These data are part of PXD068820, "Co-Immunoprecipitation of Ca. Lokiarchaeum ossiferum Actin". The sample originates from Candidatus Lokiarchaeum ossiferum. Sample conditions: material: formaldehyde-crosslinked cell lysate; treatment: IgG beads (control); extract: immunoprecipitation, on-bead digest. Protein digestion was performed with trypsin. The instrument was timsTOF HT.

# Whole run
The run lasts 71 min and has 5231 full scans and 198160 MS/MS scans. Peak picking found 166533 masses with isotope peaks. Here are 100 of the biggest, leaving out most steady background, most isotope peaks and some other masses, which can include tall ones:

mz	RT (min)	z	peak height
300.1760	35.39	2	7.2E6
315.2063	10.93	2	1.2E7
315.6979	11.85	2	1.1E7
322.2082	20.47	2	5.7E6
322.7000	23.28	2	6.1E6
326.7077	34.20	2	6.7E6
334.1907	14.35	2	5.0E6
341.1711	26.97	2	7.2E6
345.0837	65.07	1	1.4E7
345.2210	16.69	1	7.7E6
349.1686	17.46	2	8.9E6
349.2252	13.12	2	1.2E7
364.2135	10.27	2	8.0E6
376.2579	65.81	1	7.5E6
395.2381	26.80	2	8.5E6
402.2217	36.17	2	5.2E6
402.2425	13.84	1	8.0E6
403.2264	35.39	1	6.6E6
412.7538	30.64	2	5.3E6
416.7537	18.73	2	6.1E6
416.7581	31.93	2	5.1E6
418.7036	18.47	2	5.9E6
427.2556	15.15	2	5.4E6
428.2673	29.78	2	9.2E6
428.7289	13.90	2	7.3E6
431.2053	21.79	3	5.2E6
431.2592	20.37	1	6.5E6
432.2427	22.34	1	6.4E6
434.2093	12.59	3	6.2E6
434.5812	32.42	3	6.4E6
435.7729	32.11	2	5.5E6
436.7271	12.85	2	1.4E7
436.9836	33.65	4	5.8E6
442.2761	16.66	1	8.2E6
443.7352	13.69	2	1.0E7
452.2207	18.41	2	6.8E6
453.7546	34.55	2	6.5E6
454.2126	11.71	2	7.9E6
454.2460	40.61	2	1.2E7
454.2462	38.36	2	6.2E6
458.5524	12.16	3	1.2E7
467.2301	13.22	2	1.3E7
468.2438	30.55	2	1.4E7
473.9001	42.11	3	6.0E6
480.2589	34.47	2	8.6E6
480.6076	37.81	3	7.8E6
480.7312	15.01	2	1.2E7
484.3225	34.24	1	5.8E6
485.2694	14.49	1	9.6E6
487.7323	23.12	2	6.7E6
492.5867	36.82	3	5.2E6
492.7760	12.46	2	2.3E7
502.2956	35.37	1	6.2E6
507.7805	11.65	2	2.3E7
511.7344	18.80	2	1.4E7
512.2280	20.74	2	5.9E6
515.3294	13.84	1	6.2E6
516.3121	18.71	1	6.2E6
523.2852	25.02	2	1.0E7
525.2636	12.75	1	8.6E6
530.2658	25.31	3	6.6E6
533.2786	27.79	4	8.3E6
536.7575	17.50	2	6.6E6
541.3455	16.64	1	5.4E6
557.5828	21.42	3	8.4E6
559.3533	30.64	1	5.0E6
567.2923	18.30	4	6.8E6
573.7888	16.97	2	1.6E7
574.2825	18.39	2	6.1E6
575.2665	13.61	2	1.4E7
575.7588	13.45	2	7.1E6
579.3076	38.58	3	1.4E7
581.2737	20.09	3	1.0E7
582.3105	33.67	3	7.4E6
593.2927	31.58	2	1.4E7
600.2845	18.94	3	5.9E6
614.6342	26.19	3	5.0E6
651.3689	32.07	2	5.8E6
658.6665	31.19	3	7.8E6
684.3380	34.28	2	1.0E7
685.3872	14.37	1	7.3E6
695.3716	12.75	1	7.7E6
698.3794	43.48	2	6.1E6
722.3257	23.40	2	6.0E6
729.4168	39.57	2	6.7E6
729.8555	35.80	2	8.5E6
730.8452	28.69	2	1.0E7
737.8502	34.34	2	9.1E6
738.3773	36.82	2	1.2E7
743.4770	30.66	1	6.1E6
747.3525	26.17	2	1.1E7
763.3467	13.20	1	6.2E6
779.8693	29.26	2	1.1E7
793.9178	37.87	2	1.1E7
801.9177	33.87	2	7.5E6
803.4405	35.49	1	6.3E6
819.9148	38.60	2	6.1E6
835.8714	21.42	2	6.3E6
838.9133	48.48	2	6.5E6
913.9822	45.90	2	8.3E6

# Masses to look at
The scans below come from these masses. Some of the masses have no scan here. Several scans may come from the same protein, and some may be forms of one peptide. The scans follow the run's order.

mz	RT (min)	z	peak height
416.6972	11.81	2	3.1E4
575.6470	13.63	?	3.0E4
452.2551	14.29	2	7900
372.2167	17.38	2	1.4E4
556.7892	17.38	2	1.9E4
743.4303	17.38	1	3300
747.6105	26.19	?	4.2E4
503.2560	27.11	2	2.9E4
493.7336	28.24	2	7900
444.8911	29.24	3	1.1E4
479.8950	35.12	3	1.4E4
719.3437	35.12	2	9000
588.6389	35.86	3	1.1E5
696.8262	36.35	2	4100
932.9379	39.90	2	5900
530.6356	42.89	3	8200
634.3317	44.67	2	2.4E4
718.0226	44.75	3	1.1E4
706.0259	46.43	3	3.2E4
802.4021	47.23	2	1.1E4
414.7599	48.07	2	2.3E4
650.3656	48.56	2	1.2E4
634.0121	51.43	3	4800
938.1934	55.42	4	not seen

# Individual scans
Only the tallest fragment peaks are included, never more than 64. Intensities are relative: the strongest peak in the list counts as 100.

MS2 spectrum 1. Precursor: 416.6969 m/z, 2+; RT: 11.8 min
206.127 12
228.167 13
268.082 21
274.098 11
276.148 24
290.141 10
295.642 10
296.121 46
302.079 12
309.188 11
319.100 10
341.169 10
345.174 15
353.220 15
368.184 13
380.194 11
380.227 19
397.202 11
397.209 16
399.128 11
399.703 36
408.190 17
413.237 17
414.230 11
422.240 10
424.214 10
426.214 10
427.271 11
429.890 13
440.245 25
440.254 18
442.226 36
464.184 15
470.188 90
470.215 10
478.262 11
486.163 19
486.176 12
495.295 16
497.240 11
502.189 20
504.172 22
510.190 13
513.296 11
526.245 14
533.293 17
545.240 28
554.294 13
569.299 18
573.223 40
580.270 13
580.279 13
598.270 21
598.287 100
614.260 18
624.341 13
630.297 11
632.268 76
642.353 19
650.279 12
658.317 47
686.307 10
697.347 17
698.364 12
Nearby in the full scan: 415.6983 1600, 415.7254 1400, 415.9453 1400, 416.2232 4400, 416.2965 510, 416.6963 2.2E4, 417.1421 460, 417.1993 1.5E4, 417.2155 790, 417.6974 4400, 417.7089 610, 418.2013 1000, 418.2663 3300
Fragment assignments: -
Proposed peptides: not identified

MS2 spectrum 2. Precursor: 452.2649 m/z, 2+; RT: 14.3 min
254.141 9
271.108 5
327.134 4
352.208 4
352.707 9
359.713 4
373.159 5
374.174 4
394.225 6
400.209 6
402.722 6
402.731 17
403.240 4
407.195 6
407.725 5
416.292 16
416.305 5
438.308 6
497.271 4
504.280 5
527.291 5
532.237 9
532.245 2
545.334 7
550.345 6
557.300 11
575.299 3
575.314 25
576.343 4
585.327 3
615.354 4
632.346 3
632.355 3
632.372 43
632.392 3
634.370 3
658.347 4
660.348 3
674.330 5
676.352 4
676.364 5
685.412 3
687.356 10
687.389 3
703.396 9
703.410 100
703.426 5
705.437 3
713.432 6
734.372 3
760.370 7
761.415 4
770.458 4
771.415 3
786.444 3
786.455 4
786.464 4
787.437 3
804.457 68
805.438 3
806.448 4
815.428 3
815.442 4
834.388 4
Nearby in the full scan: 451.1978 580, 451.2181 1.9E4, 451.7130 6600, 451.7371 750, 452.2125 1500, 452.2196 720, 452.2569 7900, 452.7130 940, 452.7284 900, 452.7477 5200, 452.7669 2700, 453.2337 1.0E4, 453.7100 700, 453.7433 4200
Fragment assignments: 416.29 y3 +IRK, 545.33 y4 +E, 632.37 y5 +S, 703.41 y6 +A, 352.21 y6++, 804.46 y7 +T, 402.73 y7++, 786.44 y7-H2O, 787.44 y7-NH3
Proposed peptides:
1. VTASEIRK | 98%
From: Ferredoxin--NADP reductase (NEF87_004805, A0ABY6HYA4)

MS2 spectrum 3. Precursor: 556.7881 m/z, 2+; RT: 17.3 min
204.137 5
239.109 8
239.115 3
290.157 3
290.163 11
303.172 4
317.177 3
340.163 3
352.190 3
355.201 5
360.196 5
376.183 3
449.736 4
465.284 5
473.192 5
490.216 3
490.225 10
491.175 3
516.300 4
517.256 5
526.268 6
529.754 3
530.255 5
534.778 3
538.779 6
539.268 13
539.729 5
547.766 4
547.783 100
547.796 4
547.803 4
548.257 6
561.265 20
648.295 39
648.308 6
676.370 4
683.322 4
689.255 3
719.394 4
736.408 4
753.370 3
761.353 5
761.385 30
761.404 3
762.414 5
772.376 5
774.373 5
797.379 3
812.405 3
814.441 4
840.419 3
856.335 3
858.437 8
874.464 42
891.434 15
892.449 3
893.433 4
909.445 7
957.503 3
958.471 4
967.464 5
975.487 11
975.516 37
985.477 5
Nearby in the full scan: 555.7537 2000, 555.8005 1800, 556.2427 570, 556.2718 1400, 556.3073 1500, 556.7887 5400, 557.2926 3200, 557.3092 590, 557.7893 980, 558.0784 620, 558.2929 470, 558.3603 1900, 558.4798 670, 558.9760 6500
Fragment assignments: 204.14 y2 +GK, 376.18 y4 +GD, 490.23 y5 +N, 561.27 y6 +A, 648.30 y7 +S, 761.39 y8 +I, 874.46 y9 +I, 975.52 y10 +T, 239.12 b2 +HT, 465.28 b4 +II, 909.45 b9, 957.50 y10-H2O, 303.17 b6-H2O++, 719.39 b7-H2O, 360.20 b7-H2O++, 891.43 b9-H2O, 547.78 p-H2O++
Proposed peptides:
1. HTIISANGDGK | 99%
From: Ferredoxin--NADP reductase (NEF87_004805, A0ABY6HYA4)

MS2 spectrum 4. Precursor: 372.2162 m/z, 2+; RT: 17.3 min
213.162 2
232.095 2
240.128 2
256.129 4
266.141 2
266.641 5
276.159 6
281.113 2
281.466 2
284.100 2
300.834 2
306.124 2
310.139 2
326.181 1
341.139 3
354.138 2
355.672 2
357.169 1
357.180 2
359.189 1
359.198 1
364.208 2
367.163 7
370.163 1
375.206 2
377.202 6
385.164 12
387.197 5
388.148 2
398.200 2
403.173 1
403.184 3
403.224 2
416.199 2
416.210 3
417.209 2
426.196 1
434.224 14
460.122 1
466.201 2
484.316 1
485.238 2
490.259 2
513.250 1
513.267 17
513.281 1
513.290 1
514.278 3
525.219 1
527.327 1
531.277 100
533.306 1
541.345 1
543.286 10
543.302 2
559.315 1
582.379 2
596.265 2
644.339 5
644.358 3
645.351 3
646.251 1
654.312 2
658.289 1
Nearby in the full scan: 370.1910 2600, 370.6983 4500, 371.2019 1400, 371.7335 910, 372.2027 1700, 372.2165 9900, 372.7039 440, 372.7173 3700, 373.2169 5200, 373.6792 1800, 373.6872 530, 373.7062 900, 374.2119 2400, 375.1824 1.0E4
Fragment assignments: 276.16 y2 +EK, 377.20 y3 +T, 434.22 y4 +G, 531.28 y5 +P, 266.14 y5++, 644.36 y6 +I, 213.16 b2 +VI, 359.19 y3-H2O, 416.21 y4-H2O, 513.27 y5-H2O, 256.13 int(PGT)
Proposed peptides:
1. VIPGTEK | 99%
From: Ferredoxin--NADP reductase (NEF87_004805, A0ABY6HYA4)

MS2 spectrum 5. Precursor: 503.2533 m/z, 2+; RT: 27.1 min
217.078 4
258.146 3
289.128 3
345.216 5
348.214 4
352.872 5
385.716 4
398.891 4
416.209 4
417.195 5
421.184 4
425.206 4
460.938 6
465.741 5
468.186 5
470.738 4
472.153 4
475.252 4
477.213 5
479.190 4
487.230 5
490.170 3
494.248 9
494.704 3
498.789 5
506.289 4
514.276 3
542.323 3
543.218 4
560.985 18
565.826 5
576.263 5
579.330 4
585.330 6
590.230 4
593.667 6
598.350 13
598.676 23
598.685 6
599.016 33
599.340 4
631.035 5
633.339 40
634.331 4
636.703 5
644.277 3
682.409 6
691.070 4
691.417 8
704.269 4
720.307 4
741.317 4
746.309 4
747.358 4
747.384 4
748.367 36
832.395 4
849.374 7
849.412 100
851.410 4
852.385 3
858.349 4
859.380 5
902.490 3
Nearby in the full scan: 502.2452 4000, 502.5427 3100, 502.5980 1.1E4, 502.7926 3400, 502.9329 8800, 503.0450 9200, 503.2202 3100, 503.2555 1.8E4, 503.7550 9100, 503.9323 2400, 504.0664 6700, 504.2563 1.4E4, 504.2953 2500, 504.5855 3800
Fragment assignments: 633.34 y5, 748.37 y6 +D, 849.41 y7 +T, 425.21 y7++, 258.15 b3 +GVT, 746.31 b7, 832.40 y7-NH3, 416.21 y7-H2O++, 465.74 y8-H2O++, 494.25 p-H2O++, 487.23 int(MNQL)
Proposed peptides:
1. GVTDMNQLK | 90%
From: Ferredoxin--NADP reductase (NEF87_004805, A0ABY6HYA4)

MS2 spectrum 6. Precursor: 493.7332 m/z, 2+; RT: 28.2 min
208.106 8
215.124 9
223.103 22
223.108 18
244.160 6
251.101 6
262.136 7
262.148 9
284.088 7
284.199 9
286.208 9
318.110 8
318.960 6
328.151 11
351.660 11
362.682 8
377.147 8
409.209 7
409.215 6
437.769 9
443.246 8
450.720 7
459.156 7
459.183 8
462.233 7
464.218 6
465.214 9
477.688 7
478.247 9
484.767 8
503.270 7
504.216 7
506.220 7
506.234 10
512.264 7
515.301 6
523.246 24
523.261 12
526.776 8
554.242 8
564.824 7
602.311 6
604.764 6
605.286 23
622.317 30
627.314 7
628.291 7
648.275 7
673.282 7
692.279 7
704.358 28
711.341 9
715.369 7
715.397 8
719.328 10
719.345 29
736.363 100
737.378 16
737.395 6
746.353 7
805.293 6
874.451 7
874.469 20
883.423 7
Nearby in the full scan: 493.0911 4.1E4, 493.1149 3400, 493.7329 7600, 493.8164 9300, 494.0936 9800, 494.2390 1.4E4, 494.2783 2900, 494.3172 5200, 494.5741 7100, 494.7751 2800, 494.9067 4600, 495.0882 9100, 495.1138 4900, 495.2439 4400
Fragment assignments: 262.14 y2 +DK, 409.21 y3 +F, 523.25 y4 +N, 622.32 y5 +V, 736.36 y6 +N, 251.10 b2 +SY, 464.22 b4 +NV, 506.22 y4-NH3, 605.29 y5-NH3, 719.33 y6-NH3, 223.11 a2, 377.15 int(NFD)
Proposed peptides:
1. SYNVNFDK | 99%
From: ADP-L-glycero-D-manno-heptose-6-epimerase (NEF87_004327, A0ABY6HYU7)

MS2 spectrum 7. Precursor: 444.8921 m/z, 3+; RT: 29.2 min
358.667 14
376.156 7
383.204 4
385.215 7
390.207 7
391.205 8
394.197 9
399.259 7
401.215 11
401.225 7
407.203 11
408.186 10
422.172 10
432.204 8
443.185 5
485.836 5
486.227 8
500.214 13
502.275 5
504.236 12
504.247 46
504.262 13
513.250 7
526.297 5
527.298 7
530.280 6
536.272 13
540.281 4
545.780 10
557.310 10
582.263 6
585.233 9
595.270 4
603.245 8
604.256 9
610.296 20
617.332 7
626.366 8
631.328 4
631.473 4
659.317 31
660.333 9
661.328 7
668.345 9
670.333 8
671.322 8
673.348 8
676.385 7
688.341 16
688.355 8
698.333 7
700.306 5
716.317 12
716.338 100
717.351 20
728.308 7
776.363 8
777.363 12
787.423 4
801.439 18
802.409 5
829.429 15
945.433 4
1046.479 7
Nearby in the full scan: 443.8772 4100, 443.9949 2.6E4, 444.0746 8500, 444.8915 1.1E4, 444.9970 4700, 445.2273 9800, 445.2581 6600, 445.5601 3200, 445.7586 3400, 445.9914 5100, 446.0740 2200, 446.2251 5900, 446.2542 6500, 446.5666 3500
Fragment assignments: 407.20 y3 +MEK, 504.25 y4 +P, 617.33 y5 +I, 610.30 y10++, 401.23 b3 +LMR, 530.28 b4 +E, 659.32 b5 +E, 716.34 b6 +G, 358.67 b6++, 829.43 b7 +I, 513.25 b4-NH3, 698.33 b6-H2O, 688.34 a6
Proposed peptides:
1. LMREEGIPMEK | 99%
From: Ferredoxin--NADP reductase (NEF87_004805, A0ABY6HYA4)

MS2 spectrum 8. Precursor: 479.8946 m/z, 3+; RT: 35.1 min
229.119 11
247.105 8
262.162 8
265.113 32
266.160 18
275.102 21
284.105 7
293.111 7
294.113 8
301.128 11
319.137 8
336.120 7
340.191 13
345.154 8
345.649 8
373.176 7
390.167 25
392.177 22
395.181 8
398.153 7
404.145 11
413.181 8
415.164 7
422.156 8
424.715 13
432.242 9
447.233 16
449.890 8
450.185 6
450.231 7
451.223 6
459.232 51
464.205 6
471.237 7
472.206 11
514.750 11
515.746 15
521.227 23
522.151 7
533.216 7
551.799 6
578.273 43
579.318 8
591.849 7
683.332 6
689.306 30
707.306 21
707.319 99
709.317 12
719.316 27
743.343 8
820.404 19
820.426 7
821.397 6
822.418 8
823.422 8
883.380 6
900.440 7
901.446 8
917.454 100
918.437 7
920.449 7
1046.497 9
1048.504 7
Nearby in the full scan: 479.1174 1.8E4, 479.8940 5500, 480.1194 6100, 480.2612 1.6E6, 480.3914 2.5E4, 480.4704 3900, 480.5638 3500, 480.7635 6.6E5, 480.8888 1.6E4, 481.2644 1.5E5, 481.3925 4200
Fragment assignments: 447.23 y3 +YHK, 578.27 y4 +M, 707.32 y5 +E, 820.40 y6 +I, 917.45 y7 +P, 459.23 y7++, 1046.50 y8 +E, 229.12 b2 +VE, 392.18 b3 +Y, 521.23 b4 +E, 266.16 y2-H2O, 689.31 y5-H2O, 345.15 y5-H2O++, 345.65 y5-NH3++, 900.44 y7-NH3, 450.23 y7-H2O++, 514.75 y8-H2O++, 275.10 int(EY-H2O), 293.11 int(EY), 301.13 int(YH), 390.17 int(YEP), 404.15 int(EYE-H2O), 422.16 int(EYE)
Proposed peptides:
1. VEYEPIEMYHK | 99%
From: Ferredoxin--NADP reductase (NEF87_004805, A0ABY6HYA4)

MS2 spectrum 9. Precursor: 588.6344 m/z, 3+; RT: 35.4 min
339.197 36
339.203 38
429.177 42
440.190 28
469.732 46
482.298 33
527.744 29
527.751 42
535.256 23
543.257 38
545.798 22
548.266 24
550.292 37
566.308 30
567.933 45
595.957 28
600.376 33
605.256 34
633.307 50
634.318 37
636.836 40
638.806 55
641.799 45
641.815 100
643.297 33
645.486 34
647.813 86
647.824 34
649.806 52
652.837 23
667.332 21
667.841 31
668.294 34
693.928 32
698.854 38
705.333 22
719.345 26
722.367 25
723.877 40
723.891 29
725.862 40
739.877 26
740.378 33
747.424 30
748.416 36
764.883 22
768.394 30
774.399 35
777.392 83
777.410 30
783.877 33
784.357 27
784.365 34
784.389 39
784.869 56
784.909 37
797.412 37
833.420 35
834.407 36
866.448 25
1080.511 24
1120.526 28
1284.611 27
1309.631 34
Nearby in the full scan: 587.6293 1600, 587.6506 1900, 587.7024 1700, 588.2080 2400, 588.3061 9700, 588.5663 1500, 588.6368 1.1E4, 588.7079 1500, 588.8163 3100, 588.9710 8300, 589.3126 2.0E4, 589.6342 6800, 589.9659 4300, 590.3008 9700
Fragment assignments: -
Proposed peptides: no peptide assigned

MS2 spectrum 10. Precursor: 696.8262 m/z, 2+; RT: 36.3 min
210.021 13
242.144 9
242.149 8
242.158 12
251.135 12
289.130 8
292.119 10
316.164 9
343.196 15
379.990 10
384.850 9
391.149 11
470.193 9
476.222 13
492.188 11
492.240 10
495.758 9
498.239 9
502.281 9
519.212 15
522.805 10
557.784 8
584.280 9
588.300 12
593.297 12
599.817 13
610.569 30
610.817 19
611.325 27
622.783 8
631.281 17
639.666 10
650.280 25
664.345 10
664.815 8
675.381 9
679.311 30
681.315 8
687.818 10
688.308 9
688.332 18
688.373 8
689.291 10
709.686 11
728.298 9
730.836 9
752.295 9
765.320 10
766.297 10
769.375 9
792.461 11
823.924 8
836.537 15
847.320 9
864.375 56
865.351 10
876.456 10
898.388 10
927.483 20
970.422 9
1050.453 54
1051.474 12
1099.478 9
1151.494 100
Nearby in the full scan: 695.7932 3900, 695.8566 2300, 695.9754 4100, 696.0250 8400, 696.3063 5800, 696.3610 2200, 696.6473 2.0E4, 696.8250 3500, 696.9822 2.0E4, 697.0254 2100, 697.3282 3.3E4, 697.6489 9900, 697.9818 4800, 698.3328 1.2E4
Fragment assignments: 650.28 y5, 864.38 y7 +VD, 1050.45 y8 +W, 1151.49 y9 +T, 242.15 b2 +IQ, 343.20 b3 +T, 631.28 y10-H2O++, 1099.48 b9-H2O, 687.82 p-H2O++, 688.31 p-NH3++
Proposed peptides:
1. IQTWVDDQMEK | 99%
From: ATP-dependent RNA helicase SrmB (NEF87_000481, A0ABY6HL95)

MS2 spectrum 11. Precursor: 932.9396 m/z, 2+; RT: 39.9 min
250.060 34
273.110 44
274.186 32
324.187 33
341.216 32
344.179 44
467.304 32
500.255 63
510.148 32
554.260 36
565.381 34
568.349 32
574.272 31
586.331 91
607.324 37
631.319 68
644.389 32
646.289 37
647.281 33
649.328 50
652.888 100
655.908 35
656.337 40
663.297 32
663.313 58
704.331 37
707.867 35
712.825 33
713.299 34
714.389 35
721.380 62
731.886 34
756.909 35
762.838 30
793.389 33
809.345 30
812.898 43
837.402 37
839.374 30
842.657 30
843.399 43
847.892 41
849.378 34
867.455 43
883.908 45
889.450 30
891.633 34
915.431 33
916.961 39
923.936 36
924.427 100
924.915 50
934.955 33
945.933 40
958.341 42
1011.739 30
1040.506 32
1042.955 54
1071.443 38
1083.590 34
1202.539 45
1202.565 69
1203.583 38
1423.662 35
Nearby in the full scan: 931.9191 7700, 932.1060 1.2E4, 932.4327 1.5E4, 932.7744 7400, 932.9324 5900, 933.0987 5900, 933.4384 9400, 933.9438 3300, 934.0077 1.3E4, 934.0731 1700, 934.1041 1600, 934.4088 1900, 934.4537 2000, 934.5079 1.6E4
Fragment assignments: 274.19 y2 +VR, 867.46 y7, 1202.57 y10 +YGD, 847.89 y15++, 500.26 b6, 663.31 b7 +Y, 586.33 y5-NH3, 839.37 y15-NH3++, 646.29 b7-NH3, 809.35 b8-NH3, 923.94 p-H2O++, 924.43 p-NH3++
Proposed peptides:
1. VAGNTGYYGDTYSLEVR | 90%
From: Ig-like domain-containing protein (NEF87_000686, A0ABY6HPE0)

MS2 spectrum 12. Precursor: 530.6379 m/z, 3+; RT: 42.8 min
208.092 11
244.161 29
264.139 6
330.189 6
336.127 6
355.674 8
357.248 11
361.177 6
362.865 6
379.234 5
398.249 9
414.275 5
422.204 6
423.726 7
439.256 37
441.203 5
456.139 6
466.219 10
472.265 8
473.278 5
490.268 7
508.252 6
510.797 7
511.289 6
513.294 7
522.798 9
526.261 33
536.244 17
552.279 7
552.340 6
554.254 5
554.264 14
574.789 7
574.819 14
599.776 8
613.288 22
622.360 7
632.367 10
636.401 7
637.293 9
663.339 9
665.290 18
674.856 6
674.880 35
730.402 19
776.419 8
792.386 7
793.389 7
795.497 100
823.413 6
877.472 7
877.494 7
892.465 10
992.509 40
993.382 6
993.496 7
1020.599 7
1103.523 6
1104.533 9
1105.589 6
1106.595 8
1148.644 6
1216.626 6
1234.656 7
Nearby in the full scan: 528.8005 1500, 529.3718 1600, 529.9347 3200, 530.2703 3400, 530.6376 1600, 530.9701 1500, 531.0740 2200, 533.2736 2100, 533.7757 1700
Fragment assignments: 244.16 y2 +PK, 357.25 y3 +I, 795.50 y7, 398.25 y7++, 1148.64 y10 +ESH, 574.82 y10++, 674.88 y12++ +SI, 892.47 b8, 622.36 y11-H2O++, 730.40 y13-NH3++, 1216.63 b11-NH3, 439.26 int(PILD), 552.34 int(PILDI)
Proposed peptides:
1. LQSIESHPILDIPK | 90%
From: Ferredoxin--NADP reductase (NEF87_004805, A0ABY6HYA4)

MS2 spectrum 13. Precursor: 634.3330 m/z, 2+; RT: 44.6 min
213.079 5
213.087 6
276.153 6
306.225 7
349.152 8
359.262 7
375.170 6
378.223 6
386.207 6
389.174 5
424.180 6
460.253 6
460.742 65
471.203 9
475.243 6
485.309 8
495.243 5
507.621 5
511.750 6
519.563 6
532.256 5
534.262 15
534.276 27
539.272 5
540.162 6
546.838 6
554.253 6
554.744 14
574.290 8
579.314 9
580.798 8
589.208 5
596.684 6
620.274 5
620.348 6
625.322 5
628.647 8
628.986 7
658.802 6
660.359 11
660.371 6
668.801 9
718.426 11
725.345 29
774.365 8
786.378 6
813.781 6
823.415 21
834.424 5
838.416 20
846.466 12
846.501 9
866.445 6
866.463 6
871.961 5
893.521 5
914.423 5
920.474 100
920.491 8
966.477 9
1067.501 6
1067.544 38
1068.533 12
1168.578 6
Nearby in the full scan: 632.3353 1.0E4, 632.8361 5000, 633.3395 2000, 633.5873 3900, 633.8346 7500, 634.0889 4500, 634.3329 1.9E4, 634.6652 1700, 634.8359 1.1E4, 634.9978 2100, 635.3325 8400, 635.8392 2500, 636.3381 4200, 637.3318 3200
Fragment assignments: 276.15 y2 +EK, 660.36 y6, 823.42 y7 +Y, 920.47 y8 +P, 460.74 y8++, 1067.54 y9 +F, 534.28 y9++, 1168.58 y10 +T, 625.32 p-H2O++, 574.29 int(PYEIA)
Proposed peptides:
1. VTFPYEIAAEK | 99%
From: Ferredoxin--NADP reductase (NEF87_004805, A0ABY6HYA4)

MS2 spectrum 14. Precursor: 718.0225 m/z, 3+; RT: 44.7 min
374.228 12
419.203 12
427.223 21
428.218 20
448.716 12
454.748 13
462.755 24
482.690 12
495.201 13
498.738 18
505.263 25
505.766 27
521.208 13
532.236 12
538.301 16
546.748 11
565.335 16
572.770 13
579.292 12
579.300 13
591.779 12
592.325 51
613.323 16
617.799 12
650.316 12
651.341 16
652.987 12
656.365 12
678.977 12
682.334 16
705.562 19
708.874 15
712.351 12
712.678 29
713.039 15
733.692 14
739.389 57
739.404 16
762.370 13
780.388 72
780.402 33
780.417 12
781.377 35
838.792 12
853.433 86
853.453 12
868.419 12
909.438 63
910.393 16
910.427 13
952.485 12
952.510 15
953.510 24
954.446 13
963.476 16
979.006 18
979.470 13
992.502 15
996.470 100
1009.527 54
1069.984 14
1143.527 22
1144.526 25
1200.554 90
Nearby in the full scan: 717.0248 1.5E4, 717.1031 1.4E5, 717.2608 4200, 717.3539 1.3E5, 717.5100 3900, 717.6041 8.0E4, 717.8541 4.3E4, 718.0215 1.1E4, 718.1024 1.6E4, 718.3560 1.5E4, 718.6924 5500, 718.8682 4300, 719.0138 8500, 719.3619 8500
Fragment assignments: 651.34 y5, 780.39 y6 +E, 909.44 y7 +E, 996.47 y8 +S, 498.74 y8++, 1143.53 y9 +F, 1200.55 y10 +G, 650.32 y11++ +V, 592.33 b5, 739.39 b6 +F, 853.43 b7 +N, 427.22 b7++, 952.51 b8 +V, 1009.53 b9 +G, 505.26 b9++, 762.37 y6-H2O, 591.78 y10-H2O++, 992.50 b9-NH3, 712.35 p-NH3+++, 505.77 b9++ isotope, 1144.53 y9 isotope
Proposed peptides:
1. VHNQIFNVGFSEENYQVK | 99%
From: ADP-L-glycero-D-manno-heptose-6-epimerase (NEF87_004327, A0ABY6HYU7)

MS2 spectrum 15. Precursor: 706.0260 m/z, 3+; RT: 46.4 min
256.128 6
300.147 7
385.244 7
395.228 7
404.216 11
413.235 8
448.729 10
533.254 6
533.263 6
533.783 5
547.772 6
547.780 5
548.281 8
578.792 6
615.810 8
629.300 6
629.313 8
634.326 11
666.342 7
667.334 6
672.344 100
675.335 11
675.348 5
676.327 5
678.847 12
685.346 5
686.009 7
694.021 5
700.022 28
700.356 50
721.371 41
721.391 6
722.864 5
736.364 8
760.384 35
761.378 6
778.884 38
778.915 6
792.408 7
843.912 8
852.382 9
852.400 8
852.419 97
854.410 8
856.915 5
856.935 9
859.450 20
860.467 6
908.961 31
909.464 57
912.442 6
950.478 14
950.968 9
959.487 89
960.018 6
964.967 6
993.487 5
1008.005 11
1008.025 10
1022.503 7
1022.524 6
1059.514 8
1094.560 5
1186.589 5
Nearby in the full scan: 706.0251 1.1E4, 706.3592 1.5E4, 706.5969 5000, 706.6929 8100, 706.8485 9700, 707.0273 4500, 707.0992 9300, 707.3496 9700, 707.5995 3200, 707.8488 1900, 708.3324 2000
Fragment assignments: -
Proposed peptides: unidentified

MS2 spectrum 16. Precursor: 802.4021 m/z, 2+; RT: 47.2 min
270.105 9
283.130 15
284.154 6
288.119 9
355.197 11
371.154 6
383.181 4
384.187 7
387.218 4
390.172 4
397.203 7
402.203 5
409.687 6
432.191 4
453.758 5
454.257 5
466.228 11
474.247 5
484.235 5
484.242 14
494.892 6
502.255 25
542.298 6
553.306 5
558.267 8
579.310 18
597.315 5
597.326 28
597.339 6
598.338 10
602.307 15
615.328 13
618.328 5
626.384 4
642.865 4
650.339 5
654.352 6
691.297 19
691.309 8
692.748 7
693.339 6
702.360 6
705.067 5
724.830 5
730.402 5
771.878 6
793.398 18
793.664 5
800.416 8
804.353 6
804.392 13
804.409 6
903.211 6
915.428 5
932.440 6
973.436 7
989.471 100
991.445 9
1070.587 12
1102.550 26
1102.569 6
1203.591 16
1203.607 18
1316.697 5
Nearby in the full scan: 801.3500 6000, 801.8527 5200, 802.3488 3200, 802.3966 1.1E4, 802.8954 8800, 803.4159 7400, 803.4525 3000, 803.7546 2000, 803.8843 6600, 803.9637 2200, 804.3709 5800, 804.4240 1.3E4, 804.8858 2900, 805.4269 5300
Fragment assignments: 691.31 y5, 804.39 y6 +L, 932.44 y7 +Q, 989.47 y8 +G, 1102.55 y9 +I, 1203.61 y10 +T, 602.31 y10++, 1316.70 y11 +I, 702.36 y12++ +S, 288.12 b3 +AES, 502.26 b5 +IT, 615.33 b6 +I, 800.42 b8 +GQ, 558.27 y4-H2O, 915.43 y7-NH3, 650.34 y11-NH3++, 270.11 b3-H2O, 484.24 b5-H2O, 597.33 b6-H2O, 654.35 b7-H2O, 793.40 p-H2O++
Proposed peptides:
1. AESITIGQLDENWK | 99%
From: Ferredoxin--NADP reductase (NEF87_004805, A0ABY6HYA4)

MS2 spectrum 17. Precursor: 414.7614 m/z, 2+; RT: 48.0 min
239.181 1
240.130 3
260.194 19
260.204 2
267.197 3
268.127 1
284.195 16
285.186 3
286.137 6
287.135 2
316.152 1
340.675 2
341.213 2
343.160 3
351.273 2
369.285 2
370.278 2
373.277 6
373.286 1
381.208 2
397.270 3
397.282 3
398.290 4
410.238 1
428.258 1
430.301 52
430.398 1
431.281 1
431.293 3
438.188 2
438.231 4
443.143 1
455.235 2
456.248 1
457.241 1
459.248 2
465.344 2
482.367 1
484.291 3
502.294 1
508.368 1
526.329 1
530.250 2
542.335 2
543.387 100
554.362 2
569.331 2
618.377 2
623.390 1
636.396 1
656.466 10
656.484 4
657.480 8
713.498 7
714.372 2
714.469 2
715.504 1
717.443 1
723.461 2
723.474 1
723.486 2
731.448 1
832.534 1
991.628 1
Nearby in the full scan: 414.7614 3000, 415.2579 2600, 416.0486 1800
Fragment assignments: 260.19 y2 +LK, 373.28 y3 +I, 430.30 y4 +G, 543.39 y5 +I, 656.47 y6 +I, 713.50 y7 +G, 286.14 b3 +DGI, 456.25 b5 +IG, 569.33 b6 +I, 268.13 b3-H2O, 381.21 b4-H2O, 438.23 b5-H2O, 284.20 int(GII), 397.28 int(IIGI)
Proposed peptides:
1. DGIIGILK | 99%
From: Ferredoxin--NADP reductase (NEF87_004805, A0ABY6HYA4)

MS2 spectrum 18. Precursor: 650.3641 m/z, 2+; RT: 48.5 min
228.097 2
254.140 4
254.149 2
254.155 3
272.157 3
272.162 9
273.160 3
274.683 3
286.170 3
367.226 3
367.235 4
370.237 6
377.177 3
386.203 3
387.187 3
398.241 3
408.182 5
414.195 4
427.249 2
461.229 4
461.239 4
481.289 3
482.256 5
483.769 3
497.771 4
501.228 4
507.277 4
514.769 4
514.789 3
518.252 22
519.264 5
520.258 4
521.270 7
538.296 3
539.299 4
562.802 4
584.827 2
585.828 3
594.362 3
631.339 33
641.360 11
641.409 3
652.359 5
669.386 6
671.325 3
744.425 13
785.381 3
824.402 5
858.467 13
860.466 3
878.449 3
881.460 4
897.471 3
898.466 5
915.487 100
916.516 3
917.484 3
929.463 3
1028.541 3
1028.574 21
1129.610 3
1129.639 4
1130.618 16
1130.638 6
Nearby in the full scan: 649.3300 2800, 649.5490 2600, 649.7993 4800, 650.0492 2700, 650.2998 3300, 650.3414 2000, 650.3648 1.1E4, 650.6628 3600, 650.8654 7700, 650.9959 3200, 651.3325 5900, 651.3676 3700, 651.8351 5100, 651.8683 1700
Fragment assignments: 461.24 y4, 518.25 y5 +G, 631.34 y6 +L, 744.43 y7 +I, 858.47 y8 +N, 915.49 y9 +G, 1028.57 y10 +I, 514.79 y10++, 1129.61 y11 +T, 272.16 b3 +GIT, 669.39 b7, 501.23 y5-NH3, 897.47 y9-H2O, 898.47 y9-NH3, 254.15 b3-H2O, 367.24 b4-H2O, 538.30 b6-H2O, 652.36 b7-NH3, 641.36 p-H2O++, 386.20 int(TIGN), 398.24 int(IGNI), 414.20 int(LGNE)
Proposed peptides:
1. GITIGNILGNEAK | 99%
From: Ferredoxin--NADP reductase (NEF87_004805, A0ABY6HYA4)

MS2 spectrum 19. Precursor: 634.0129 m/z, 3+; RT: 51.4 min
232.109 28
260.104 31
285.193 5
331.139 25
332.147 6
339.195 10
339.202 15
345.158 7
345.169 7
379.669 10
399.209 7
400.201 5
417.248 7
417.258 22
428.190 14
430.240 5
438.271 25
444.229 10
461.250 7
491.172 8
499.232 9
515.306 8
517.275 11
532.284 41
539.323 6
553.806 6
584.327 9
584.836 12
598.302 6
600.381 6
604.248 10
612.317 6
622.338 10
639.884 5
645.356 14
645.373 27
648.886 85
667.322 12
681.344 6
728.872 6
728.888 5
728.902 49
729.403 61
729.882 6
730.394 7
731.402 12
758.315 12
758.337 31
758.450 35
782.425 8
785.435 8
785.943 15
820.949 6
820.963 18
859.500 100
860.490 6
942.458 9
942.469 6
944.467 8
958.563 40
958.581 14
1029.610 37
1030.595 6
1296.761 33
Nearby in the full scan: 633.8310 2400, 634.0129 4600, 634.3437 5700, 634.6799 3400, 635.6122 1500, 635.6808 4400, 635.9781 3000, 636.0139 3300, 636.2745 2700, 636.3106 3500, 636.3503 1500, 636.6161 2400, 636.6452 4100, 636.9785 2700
Fragment assignments: 417.26 y3 +NRK, 532.28 y4 +D, 645.37 y5 +I, 758.45 y6 +L, 859.50 y7 +T, 958.56 y8 +V, 1029.61 y9 +A, 515.31 y9++, 1296.76 y12 +PGL, 648.89 y12++, 728.90 y13++ +C[+57.0215], 785.44 y14++ +I, 820.96 y15++ +A, 260.10 b2 +C[+57.0215]V, 331.14 b3 +A, 444.23 b4 +I, 604.25 b5 +C[+57.0215], 758.34 b7 +PG, 942.46 b9 +LA, 639.88 y12-H2O++, 232.11 a2, 339.20 int(PGLA), 345.16 int(AIC[+57.0215]), 438.27 int(PGLAV), 539.32 int(PGLAVT), 729.40 y13++ isotope, 785.94 y14++ isotope
Proposed peptides:
1. C[+57.0215]VAIC[+57.0215]PGLAVTLIDNRK | 99%
From: Ferredoxin--NADP reductase (NEF87_004805, A0ABY6HYA4)

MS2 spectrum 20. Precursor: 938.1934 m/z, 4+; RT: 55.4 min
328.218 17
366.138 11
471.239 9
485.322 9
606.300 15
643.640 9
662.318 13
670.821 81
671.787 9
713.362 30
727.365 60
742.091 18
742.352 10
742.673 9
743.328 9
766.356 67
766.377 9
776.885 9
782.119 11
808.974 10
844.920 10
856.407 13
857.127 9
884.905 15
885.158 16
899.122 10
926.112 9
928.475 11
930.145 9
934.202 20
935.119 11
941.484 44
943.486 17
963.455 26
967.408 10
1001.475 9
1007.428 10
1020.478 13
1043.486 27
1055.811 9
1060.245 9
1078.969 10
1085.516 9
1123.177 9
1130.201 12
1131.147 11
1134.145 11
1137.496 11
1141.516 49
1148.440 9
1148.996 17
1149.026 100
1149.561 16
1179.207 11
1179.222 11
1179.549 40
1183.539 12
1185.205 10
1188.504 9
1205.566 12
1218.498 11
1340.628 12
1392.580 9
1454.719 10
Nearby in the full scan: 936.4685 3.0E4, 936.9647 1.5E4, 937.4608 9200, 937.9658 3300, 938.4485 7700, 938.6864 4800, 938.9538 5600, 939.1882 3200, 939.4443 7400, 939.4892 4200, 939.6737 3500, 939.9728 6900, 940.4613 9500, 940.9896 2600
Fragment assignments: 963.46 y16++, 1020.48 y17++ +N, 1149.03 y19++ +PC[+57.0215], 766.36 y19+++, 1205.57 y20++ +I, 1141.52 y28+++, 1179.21 y29+++ +L, 328.22 b3 +TIL, 606.30 b10++, 1340.63 b11 +E, 670.82 b11++, 727.37 b12++ +I, 662.32 b11-NH3++, 1179.55 y29+++ isotope
Proposed peptides:
1. TILPVFHC[+57.0215]DQEIPC[+57.0215]NPC[+57.0215]STVC[+57.0215]PQELIHIDEK | 60%
From: Ferredoxin--NADP reductase (NEF87_004805, A0ABY6HYA4), if the peptide is right

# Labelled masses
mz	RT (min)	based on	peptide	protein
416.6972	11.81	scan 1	not assigned	-
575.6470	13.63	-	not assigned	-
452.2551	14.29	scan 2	VTASEIRK	Ferredoxin--NADP reductase (A0ABY6HYA4)
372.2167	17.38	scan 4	VIPGTEK	Ferredoxin--NADP reductase (A0ABY6HYA4)
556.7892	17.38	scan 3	HTIISANGDGK	Ferredoxin--NADP reductase (A0ABY6HYA4)
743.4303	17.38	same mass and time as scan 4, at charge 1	VIPGTEK	Ferredoxin--NADP reductase (A0ABY6HYA4)
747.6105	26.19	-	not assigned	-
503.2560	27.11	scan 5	GVTDMNQLK	Ferredoxin--NADP reductase (A0ABY6HYA4)
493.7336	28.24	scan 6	SYNVNFDK	ADP-L-glycero-D-manno-heptose-6-epimerase (A0ABY6HYU7)
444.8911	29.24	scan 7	LMREEGIPMEK	Ferredoxin--NADP reductase (A0ABY6HYA4)
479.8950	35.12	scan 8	VEYEPIEMYHK	Ferredoxin--NADP reductase (A0ABY6HYA4)
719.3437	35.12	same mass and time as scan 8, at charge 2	VEYEPIEMYHK	Ferredoxin--NADP reductase (A0ABY6HYA4)
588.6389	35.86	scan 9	not assigned	-
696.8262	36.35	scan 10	IQTWVDDQMEK	ATP-dependent RNA helicase SrmB (A0ABY6HL95)
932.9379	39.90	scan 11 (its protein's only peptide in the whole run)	VAGNTGYYGDTYSLEVR	Ig-like domain-containing protein (A0ABY6HPE0) (rests on one peptide)
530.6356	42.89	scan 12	LQSIESHPILDIPK	Ferredoxin--NADP reductase (A0ABY6HYA4)
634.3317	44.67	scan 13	VTFPYEIAAEK	Ferredoxin--NADP reductase (A0ABY6HYA4)
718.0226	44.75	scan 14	VHNQIFNVGFSEENYQVK	ADP-L-glycero-D-manno-heptose-6-epimerase (A0ABY6HYU7)
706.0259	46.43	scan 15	not assigned	-
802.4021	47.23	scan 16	AESITIGQLDENWK	Ferredoxin--NADP reductase (A0ABY6HYA4)
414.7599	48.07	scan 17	DGIIGILK	Ferredoxin--NADP reductase (A0ABY6HYA4)
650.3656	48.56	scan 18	GITIGNILGNEAK	Ferredoxin--NADP reductase (A0ABY6HYA4)
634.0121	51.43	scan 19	C[+57.0215]VAIC[+57.0215]PGLAVTLIDNRK	Ferredoxin--NADP reductase (A0ABY6HYA4)
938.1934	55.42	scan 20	TILPVFHC[+57.0215]DQEIPC[+57.0215]NPC[+57.0215]STVC[+57.0215]PQELIHIDEK (uncertain)	Ferredoxin--NADP reductase (A0ABY6HYA4), if the peptide is right

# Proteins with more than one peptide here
- Scans 2, 3, 4, 5, 7, 8, 12, 13, 16, 17, 18 and 19: 12 peptides of Ferredoxin--NADP reductase (NEF87_004805, A0ABY6HYA4). These scans cover residues 3-16, 177-189, 208-215, 324-355, 500-516, 523-533, 590-600, 615-622, 627-635 and 657-667 of its 694 residues. Scan 20 may belong here too.
- Scans 6 and 14: 2 peptides of ADP-L-glycero-D-manno-heptose-6-epimerase (NEF87_004327, A0ABY6HYU7). These scans cover residues 229-246 and 273-280 of its 344 residues.